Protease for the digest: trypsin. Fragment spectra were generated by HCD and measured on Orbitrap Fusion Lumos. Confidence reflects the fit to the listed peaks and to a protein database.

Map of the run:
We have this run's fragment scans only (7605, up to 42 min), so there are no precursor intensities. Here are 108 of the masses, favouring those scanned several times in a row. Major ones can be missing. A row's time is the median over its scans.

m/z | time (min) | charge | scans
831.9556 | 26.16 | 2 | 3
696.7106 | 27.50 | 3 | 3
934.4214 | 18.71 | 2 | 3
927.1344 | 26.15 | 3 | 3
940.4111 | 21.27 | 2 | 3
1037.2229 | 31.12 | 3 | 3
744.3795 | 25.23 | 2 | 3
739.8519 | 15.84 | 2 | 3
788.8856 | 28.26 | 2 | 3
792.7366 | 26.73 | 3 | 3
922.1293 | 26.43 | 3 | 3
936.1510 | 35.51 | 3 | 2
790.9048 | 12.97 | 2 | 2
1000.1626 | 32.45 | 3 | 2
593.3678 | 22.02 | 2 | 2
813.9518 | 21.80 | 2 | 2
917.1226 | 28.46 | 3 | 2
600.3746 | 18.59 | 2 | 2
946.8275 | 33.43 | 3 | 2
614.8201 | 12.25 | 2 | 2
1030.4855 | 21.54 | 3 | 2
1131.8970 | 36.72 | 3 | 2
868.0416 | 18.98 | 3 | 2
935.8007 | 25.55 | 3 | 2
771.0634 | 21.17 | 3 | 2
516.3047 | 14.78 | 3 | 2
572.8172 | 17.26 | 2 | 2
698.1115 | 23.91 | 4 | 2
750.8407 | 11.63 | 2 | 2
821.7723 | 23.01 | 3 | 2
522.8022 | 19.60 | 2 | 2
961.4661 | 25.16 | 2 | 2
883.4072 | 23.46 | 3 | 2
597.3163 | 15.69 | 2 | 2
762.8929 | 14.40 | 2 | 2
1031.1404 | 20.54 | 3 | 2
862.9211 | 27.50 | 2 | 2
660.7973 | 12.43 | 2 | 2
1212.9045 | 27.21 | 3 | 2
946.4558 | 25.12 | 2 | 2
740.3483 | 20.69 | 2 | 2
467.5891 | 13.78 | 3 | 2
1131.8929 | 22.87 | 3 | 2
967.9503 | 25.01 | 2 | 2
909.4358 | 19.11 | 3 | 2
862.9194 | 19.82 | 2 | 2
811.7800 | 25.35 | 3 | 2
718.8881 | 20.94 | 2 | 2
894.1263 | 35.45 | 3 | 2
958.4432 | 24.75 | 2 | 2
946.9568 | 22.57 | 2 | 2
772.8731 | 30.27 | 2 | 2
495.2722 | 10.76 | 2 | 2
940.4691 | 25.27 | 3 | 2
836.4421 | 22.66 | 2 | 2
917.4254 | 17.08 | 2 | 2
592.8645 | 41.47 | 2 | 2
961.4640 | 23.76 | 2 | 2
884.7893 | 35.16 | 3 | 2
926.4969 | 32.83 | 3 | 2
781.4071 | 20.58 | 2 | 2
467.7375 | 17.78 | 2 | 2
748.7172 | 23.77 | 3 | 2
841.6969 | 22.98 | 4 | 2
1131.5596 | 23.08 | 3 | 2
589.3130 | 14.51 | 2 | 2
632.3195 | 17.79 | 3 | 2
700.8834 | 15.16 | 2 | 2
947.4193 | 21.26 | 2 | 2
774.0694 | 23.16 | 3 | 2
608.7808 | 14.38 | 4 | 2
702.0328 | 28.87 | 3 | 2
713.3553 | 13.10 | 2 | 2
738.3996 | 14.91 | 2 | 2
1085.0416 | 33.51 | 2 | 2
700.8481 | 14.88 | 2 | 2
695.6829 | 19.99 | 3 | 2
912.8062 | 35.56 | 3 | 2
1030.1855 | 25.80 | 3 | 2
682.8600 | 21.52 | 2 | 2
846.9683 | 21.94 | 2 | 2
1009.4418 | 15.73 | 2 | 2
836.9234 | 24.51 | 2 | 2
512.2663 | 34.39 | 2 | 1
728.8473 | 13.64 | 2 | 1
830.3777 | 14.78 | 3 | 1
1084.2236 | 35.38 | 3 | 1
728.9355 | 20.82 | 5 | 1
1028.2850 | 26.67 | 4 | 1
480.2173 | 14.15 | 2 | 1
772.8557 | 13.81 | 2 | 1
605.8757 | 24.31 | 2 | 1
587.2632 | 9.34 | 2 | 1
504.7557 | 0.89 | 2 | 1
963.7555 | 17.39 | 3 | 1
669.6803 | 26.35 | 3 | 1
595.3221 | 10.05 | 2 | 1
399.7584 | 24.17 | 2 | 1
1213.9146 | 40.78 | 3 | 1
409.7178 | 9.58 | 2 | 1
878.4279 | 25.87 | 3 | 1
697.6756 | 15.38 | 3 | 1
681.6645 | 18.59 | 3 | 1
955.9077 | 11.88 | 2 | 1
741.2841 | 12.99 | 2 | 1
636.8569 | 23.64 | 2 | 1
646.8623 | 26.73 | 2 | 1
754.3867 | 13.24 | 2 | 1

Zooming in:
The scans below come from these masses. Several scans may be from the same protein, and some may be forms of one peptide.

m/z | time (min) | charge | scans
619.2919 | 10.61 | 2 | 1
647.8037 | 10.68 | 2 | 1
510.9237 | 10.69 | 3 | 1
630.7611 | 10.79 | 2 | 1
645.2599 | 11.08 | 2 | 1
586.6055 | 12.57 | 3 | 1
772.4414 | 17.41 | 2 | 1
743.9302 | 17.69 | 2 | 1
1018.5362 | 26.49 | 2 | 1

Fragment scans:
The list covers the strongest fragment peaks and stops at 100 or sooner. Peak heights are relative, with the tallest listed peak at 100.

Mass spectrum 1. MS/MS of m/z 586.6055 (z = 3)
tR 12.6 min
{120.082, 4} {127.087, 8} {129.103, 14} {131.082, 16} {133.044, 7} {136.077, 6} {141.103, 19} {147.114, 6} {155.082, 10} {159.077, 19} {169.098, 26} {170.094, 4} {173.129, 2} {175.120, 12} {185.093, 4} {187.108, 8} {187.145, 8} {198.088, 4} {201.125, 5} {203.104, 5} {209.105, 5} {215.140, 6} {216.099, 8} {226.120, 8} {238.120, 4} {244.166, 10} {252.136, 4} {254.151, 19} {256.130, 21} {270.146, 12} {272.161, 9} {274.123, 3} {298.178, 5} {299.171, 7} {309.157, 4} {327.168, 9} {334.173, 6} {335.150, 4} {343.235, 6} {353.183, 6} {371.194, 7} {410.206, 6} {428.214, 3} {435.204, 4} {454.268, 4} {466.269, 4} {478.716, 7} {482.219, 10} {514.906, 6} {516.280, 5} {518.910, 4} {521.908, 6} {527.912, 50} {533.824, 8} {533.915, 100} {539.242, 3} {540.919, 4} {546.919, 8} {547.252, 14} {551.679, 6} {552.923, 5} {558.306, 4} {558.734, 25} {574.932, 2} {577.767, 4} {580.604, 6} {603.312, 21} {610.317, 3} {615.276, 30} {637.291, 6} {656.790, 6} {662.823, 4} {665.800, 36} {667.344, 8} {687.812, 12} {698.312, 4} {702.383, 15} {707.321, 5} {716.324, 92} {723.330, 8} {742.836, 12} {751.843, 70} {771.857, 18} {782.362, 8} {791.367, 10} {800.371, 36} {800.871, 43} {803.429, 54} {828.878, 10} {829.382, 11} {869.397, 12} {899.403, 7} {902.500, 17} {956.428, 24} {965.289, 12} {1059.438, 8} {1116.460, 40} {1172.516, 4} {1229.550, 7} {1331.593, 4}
Interpreted peaks: imm F (120.082), int. GP-CO (127.087), a2 (131.082), imm C(cam) (133.044), int. PA-CO (141.103), int. GP (155.082), b2 (159.077), int. PA (169.098), y1 (175.120), int. TT-H2O (185.093), int. TI-CO (187.145), int. TT (203.104), int. TI (215.140), int. GPA (226.120), b3-H2O (238.120), int. PAT-H2O (252.136), b3 (256.130), int. PAT (270.146), int. IC[+57.0215] (274.123), a4 (299.171), b4-H2O (309.157), b4 (327.168), y4^2 (334.173), y2 (335.150), int. PATT (371.194), b5-H2O (410.206), b5 (428.214), y6^2 (435.204), y7^2 (478.716), y3 (482.219), y13^3 (533.915), y14^3 (552.923), y8^2 (558.734), precursor-H2O^3 (580.604), y9^2 (615.276), y10-H2O^2 (656.790), y10^2 (665.800), y11-H2O^2 (707.321), y11^2 (716.324), y12-H2O^2 (742.836), y12^2 (751.843), y5 (782.362), y13-H2O^2 (791.367), y13^2 (800.371), y13^2+i (800.871), y14^2 (828.878), y14^2+i (829.382), y6 (869.397), y7 (956.428), y8 (1116.460), y9 (1229.550)
ID: TGPATTIC[+57.0215]SSDK[+57.0215]FC[+57.0215]R
Estimated probability: 0.60
Alternatives: TGPATTIC[+57.0215]SSD[+57.0215]KFC[+57.0215]R (confidence 0.15)
The fragments leave the site open.
Source protein: 4Fe-4S ferredoxin-type domain-containing protein (A0A8D1R513), if the peptide is right

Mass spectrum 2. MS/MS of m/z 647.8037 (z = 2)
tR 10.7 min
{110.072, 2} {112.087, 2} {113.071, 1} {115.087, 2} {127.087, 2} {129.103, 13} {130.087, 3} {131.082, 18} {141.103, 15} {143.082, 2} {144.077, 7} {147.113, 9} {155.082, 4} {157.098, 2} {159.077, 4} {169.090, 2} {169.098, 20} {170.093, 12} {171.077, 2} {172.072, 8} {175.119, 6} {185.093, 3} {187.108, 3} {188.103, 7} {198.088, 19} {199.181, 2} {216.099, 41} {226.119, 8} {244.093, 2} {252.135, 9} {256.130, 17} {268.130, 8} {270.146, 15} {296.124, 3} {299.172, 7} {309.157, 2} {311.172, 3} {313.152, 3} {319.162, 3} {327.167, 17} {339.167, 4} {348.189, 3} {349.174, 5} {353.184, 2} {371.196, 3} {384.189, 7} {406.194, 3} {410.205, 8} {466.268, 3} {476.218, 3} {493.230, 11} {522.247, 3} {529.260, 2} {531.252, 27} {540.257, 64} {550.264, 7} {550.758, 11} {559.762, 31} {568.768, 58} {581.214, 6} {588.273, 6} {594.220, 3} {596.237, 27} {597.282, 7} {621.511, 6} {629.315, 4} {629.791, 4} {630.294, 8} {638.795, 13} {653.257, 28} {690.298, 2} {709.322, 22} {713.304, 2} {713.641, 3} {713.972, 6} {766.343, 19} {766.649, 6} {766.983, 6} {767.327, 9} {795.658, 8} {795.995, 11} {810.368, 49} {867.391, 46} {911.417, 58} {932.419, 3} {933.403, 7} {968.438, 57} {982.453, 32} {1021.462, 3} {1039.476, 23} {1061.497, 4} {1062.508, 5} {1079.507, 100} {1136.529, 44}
Interpreted peaks: y1-H2O (129.103), y1-NH3 (130.087), a2 (131.082), y1 (147.113), b2 (159.077), int. GPA (226.119), int. PAT-H2O (252.135), b3 (256.130), int. PAT (270.146), a4 (299.172), b4-H2O (309.157), y2 (319.162), b4 (327.167), int. PATT (371.196), y3 (406.194), b5-H2O (410.205), int. TTIC[+57.0215] (476.218), y4 (493.230), b6 (529.260), y10-H2O^2 (559.762), y10^2 (568.768), y11-H2O^2 (588.273), y11^2 (597.282), precursor-H2O^2 (638.795), y5 (653.257), y6 (766.343), y7 (867.391), y8 (968.438), y9-H2O (1021.462), y9 (1039.476), y10 (1136.529)
ID: TGPATTIC[+57.0215]SSD[+57.0215]K
Estimated probability: 0.90
Source protein: 4Fe-4S ferredoxin-type domain-containing protein (A0A8D1R513)

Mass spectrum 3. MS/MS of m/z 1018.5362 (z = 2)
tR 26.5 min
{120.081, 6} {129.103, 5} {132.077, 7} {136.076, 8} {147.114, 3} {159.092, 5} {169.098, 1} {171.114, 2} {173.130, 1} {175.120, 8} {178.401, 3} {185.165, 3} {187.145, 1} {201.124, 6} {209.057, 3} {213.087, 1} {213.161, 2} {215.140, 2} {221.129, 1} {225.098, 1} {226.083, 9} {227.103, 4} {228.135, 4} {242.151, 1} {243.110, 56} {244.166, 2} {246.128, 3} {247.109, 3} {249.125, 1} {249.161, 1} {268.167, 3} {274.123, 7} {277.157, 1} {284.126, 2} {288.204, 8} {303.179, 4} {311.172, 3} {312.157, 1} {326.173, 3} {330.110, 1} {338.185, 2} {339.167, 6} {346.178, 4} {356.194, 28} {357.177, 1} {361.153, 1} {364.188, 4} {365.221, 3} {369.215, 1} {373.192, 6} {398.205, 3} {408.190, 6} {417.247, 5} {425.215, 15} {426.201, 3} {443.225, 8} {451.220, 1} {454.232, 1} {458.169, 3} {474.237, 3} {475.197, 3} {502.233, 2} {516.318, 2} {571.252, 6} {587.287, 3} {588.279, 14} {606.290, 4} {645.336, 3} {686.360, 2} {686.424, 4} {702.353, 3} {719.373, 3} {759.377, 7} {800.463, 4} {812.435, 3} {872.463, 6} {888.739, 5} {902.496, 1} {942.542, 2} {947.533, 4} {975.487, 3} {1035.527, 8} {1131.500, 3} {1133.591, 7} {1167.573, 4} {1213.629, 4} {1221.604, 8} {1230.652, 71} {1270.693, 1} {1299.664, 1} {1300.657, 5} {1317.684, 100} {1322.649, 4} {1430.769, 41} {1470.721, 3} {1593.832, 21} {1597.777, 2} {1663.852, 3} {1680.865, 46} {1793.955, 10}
Interpreted peaks: imm F (120.081), imm Y (136.076), int. GL (171.114), int. IS-CO (173.130), y1 (175.120), int. LV-CO (185.165), int. IS (201.124), int. PD (213.087), int. LV (213.161), b2-H2O (225.098), b2-NH3 (226.083), int. QI (242.151), b2 (243.110), int. YI-CO (249.161), int. YI (277.157), int. PDA (284.126), y2 (288.204), b3-H2O (338.185), b3-NH3 (339.167), int. ISY-H2O (346.178), b3 (356.194), int. ISY (364.188), y3 (417.247), b4-H2O (425.215), b4-NH3 (426.201), b4 (443.225), int. SYIS (451.220), y4 (516.318), b5-H2O (588.279), b5 (606.290), y6 (686.424), b6-NH3 (702.353), b6 (719.373), y7 (800.463), y8 (947.533), y10 (1133.591), y11-NH3 (1213.629), y11 (1230.652), y12-H2O (1299.664), y12-NH3 (1300.657), y12 (1317.684), y13 (1430.769), y14 (1593.832), y15-NH3 (1663.852), y15 (1680.865), y16 (1793.955)
ID: NQISYISPDAFNGLVELR
Estimated probability: 0.90

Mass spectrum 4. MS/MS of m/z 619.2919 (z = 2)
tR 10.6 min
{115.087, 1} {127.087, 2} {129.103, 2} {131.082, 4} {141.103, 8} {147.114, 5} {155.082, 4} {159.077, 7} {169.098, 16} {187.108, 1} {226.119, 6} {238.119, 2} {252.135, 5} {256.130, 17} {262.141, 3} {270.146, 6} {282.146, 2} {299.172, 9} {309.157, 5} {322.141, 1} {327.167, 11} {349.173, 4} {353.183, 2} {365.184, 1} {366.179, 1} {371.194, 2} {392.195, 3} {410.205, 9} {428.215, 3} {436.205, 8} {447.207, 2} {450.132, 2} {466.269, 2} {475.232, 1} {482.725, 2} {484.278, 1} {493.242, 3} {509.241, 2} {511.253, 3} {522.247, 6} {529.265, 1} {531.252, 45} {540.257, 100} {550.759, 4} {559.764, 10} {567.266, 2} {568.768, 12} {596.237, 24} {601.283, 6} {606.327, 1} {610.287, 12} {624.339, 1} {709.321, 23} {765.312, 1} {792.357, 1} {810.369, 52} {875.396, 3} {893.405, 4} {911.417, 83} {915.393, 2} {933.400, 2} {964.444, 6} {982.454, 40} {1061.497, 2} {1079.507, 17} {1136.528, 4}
Relative to scan 2, this peptide measures about 57.02 Da lighter. Shared peaks include scan 2's b2, b3, b4, b6 and y1. Shifted by that mass: scan 2's y2 to 262.141, y3 to 349.173, y4 to 436.205, y5 to 596.237, y6 to 709.321.
Interpreted peaks: int. GP-CO (127.087), y1-H2O (129.103), a2 (131.082), int. PA-CO (141.103), y1 (147.114), int. GP (155.082), b2 (159.077), int. PA (169.098), int. GPA (226.119), b3-H2O (238.119), int. PAT-H2O (252.135), b3 (256.130), y2 (262.141), int. PAT (270.146), a4 (299.172), b4-H2O (309.157), b4 (327.167), y3 (349.173), int. PATT (371.194), b5-H2O (410.205), b5 (428.215), y4 (436.205), y8-H2O^2 (447.207), int. C[+57.0215]SSD (450.132), y9-H2O^2 (482.725), int. PATTI (484.278), b6-H2O (511.253), b6 (529.265), y10-H2O^2 (531.252), y10^2 (540.257), y11-H2O^2 (559.764), y11^2 (568.768), y5 (596.237), precursor-H2O^2 (610.287), b7-H2O (624.339), y6 (709.321), y7-H2O (792.357), y7 (810.369), y8-H2O (893.405), y8 (911.417), y9-H2O (964.444), y9 (982.454), y10-H2O (1061.497), y10 (1079.507), y11 (1136.528)
ID: TGPATTIC[+57.0215]SSDK
Estimated probability: 0.99
Source protein: 4Fe-4S ferredoxin-type domain-containing protein (A0A8D1R513)

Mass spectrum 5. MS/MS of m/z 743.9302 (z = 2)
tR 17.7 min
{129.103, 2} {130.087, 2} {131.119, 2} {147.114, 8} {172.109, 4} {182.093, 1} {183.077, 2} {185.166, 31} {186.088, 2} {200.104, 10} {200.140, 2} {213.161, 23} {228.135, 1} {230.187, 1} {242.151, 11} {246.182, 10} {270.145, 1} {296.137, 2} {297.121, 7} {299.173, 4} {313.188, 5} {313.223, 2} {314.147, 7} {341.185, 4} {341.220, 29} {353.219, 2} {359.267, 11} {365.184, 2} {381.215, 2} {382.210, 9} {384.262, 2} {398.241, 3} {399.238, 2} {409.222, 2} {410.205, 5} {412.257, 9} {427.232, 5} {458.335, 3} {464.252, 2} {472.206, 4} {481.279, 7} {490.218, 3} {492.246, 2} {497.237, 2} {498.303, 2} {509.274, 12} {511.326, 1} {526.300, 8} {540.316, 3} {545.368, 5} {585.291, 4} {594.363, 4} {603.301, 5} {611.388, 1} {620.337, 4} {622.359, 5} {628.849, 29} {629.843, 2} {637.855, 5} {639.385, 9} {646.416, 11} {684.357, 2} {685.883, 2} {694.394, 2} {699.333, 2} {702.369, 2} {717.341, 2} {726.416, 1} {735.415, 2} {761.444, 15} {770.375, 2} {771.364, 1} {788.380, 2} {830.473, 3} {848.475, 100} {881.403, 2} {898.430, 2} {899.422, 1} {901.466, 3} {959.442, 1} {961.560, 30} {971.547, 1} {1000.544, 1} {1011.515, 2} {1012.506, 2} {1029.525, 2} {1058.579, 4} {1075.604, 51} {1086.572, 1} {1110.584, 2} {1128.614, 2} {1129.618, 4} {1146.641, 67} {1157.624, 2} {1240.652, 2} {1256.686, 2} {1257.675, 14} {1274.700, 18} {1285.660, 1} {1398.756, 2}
Interpreted peaks: y1-H2O (129.103), y1-NH3 (130.087), y1 (147.114), int. QA-CO (172.109), a2 (185.166), int. AN (186.088), int. QA (200.104), int. NI-CO (200.140), b2 (213.161), int. NI (228.135), int. LQ (242.151), y2 (246.182), int. ANI (299.173), int. LQA (313.188), a3 (313.223), int. QAN (314.147), b3 (341.220), y3 (359.267), a4 (384.262), b4 (412.257), int. LQAN (427.232), y4 (458.335), y9^2 (481.279), a5 (498.303), b5-NH3 (509.274), b5 (526.300), y5 (545.368), a6 (611.388), b6-NH3 (622.359), y12-H2O^2 (628.849), y12^2 (637.855), b6 (639.385), y6 (646.416), y13-NH3^2 (685.883), y13^2 (694.394), b7 (726.416), precursor-NH3^2 (735.415), y7 (761.444), y8-H2O (830.473), y8 (848.475), y9 (961.560), b10-H2O (1011.515), b10-NH3 (1012.506), b10 (1029.525), y10-NH3 (1058.579), y10 (1075.604), b11-H2O (1110.584), y11-NH3 (1129.618), y11 (1146.641), y12-H2O (1256.686), y12-NH3 (1257.675), y12 (1274.700)
ID: VLQANISDTSVIVK
Estimated probability: 0.99

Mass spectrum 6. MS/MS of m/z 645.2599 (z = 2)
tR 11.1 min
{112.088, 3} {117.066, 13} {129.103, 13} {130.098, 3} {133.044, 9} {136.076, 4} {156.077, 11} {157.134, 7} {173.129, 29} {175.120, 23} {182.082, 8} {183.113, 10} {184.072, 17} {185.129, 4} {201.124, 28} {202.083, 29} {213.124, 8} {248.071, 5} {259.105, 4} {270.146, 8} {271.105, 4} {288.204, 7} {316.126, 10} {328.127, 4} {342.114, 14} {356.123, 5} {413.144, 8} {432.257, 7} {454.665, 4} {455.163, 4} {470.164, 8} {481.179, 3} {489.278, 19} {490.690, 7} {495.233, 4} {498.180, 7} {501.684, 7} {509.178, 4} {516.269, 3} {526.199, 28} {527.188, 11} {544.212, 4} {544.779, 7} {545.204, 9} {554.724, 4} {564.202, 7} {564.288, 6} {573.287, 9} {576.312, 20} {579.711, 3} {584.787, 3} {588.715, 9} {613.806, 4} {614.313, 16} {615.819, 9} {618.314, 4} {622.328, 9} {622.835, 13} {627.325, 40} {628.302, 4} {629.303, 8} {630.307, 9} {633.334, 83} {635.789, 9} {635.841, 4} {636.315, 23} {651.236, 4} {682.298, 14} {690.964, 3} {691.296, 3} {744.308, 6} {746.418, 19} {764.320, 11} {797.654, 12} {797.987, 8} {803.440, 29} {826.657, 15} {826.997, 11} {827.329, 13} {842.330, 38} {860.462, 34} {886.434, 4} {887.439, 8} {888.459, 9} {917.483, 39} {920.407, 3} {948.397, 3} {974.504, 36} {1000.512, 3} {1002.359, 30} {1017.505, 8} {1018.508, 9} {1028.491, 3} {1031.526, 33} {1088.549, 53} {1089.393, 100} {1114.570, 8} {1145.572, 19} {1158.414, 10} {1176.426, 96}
Interpreted peaks: imm R-NH3 (112.088), imm C(cam) (133.044), imm Y (136.076), a2 (173.129), y1 (182.082), b2-H2O (183.113), b2 (201.124), b3-H2O (270.146), y2 (342.114), y7^2 (501.684), y4 (526.199), y8^2 (545.204), b9^2 (554.724), int. SC[+57.0215]C[+57.0215]R (564.202), y9-H2O^2 (579.711), y9^2 (588.715), y5 (682.298), b6 (764.320), y6 (842.330), a8 (920.407), b8 (948.397), y7 (1002.359), y8 (1089.393), y9-H2O (1158.414), y9 (1176.426)
ID: ISSC[+57.0215]C[+57.0215]RPSC[+57.0215]Y
Estimated probability: 0.99

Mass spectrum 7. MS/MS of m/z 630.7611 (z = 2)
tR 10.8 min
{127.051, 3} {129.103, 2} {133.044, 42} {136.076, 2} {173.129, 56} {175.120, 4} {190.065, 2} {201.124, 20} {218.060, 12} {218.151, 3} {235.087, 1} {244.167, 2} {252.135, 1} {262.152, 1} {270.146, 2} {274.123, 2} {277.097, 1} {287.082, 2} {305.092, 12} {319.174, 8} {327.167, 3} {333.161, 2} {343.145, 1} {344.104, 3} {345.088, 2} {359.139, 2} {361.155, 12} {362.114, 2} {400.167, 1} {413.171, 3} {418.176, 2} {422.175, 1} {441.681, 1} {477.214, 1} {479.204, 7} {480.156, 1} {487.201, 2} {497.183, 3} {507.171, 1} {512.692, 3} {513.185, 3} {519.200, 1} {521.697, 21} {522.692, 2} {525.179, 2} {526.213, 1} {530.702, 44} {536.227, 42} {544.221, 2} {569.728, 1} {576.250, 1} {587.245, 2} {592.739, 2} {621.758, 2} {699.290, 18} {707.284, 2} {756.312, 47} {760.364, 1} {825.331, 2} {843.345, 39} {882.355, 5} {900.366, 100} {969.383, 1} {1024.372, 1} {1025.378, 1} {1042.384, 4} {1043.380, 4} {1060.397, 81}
Interpreted peaks: imm C(cam) (133.044), imm Y (136.076), a2 (173.129), y1 (175.120), int. C[+57.0215]G-CO (190.065), b2 (201.124), int. C[+57.0215]G (218.060), y2 (262.152), int. LC[+57.0215] (274.123), int. C[+57.0215]GS-H2O (287.082), int. C[+57.0215]GS (305.092), y3 (319.174), a3 (333.161), b3-H2O (343.145), b3 (361.155), int. C[+57.0215]GSG (362.114), b4-H2O (400.167), y8-H2O^2 (413.171), b4 (418.176), y8^2 (422.175), y9-H2O^2 (441.681), y4 (479.204), b5-H2O (487.201), y5-NH3 (519.200), y10-H2O^2 (521.697), y10^2 (530.702), y5 (536.227), b6-H2O (544.221), y11^2 (587.245), precursor-H2O^2 (621.758), y6 (699.290), b7-H2O (707.284), y7 (756.312), y8-H2O (825.331), y8 (843.345), y9-H2O (882.355), y9 (900.366), y10-H2O (1042.384), y10-NH3 (1043.380), y10 (1060.397)
ID: SLC[+57.0215]GSGYGC[+57.0215]GSR
Estimated probability: 0.99

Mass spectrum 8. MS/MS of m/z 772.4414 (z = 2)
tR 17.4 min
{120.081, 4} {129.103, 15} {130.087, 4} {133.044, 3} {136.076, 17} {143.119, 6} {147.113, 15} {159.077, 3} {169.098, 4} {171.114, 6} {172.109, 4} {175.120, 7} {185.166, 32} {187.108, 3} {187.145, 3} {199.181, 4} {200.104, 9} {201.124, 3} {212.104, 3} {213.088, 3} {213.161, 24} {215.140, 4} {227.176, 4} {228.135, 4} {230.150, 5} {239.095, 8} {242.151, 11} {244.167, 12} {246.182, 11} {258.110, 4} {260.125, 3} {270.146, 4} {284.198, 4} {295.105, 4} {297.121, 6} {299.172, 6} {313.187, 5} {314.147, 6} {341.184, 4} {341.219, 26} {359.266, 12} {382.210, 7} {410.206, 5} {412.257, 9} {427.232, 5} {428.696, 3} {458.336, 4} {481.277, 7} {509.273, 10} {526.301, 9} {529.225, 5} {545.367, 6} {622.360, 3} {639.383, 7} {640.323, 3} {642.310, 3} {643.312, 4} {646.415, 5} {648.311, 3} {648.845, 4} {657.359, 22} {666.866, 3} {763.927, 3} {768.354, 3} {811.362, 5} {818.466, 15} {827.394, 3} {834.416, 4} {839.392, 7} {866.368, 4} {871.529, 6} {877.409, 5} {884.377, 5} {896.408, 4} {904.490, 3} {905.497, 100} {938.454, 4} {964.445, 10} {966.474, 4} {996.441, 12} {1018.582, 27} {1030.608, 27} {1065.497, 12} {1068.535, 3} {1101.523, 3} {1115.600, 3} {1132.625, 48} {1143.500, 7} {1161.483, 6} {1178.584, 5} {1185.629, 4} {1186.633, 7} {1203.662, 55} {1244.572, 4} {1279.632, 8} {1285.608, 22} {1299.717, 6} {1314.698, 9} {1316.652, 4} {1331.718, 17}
Against scan 5, this peptide measures about 57.02 Da heavier. Recurring here: scan 5's b5, b6, y1, y2, y3, y4, y5 and y6. Moved by the same mass: scan 5's y7 to 818.466, y8 to 905.497, y9 to 1018.582, y10 to 1132.625, y11 to 1203.662.
Interpreted peaks: y1-H2O (129.103), y1-NH3 (130.087), y1 (147.113), int. SV-H2O (169.098), int. QA-CO (172.109), a2 (185.166), int. SV (187.108), int. QA (200.104), int. IS (201.124), b2 (213.161), int. NI (228.135), int. LQ (242.151), y2 (246.182), int. ANI (299.172), int. LQA (313.187), int. QAN (314.147), b3 (341.219), y3 (359.266), b4 (412.257), int. LQAN (427.232), y4 (458.336), b5-NH3 (509.273), b5 (526.301), y5 (545.367), b6-NH3 (622.360), b6 (639.383), y6 (646.415), y12-H2O^2 (657.359), precursor-NH3^2 (763.927), y7 (818.466), y8 (905.497), y9 (1018.582), b10-H2O (1068.535), y10-NH3 (1115.600), y10 (1132.625), y11-NH3 (1186.633), y11 (1203.662), y12-NH3 (1314.698), y12 (1331.718)
ID: VLQANISD[+57.0215]TSVIVK
Estimated probability: 0.90

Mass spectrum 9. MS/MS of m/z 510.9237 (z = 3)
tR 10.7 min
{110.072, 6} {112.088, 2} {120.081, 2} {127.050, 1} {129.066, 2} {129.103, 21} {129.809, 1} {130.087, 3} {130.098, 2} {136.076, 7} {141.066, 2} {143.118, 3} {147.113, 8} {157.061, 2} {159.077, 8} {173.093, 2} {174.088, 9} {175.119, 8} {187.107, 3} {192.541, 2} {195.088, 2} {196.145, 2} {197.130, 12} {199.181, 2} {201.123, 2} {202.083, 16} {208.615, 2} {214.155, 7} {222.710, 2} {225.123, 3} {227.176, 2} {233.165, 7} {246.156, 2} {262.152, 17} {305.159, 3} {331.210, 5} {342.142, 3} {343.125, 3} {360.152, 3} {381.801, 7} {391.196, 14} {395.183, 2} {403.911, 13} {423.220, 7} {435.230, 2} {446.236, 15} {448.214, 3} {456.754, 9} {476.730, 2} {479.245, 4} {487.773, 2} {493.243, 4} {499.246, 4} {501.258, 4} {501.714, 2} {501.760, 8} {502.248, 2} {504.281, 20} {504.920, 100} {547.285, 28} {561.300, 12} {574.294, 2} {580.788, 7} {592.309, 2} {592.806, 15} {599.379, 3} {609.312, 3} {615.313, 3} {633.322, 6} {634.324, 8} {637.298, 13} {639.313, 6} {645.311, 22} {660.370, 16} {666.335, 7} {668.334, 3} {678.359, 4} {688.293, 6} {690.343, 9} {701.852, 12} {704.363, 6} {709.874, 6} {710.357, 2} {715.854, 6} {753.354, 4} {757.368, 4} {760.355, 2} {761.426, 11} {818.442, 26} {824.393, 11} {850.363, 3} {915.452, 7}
Interpreted peaks: imm R-NH3 (112.088), y1 (175.119), a2 (214.155), b2-NH3 (225.123), y2 (262.152), y3 (391.196), y4 (504.281), precursor-H2O^3 (504.920), y9^2 (580.788), b5-NH3 (639.313), y10^2 (645.311), y5 (690.343), y11^2 (701.852), b6-NH3 (753.354), b7-NH3 (824.393)
ID: QLERENAE[+57.0215]LESR
Estimated probability: 0.50
Alternatives: QLERENAELE[+57.0215]SR (confidence 0.15)
The fragments leave the site open.

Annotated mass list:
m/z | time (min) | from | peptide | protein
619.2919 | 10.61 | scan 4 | TGPATTIC[+57.0215]SSDK | 4Fe-4S ferredoxin-type domain-containing protein (A0A8D1R513)
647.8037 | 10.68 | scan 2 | TGPATTIC[+57.0215]SSD[+57.0215]K | 4Fe-4S ferredoxin-type domain-containing protein (A0A8D1R513)
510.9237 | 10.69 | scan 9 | QLERENAE[+57.0215]LESR (uncertain) | -
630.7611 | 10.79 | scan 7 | SLC[+57.0215]GSGYGC[+57.0215]GSR | -
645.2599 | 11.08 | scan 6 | ISSC[+57.0215]C[+57.0215]RPSC[+57.0215]Y | -
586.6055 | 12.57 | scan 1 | TGPATTIC[+57.0215]SSDK[+57.0215]FC[+57.0215]R (uncertain) | 4Fe-4S ferredoxin-type domain-containing protein (A0A8D1R513), if the peptide is right
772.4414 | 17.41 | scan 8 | VLQANISD[+57.0215]TSVIVK | -
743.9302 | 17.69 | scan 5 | VLQANISDTSVIVK | -
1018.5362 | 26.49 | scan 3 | NQISYISPDAFNGLVELR | -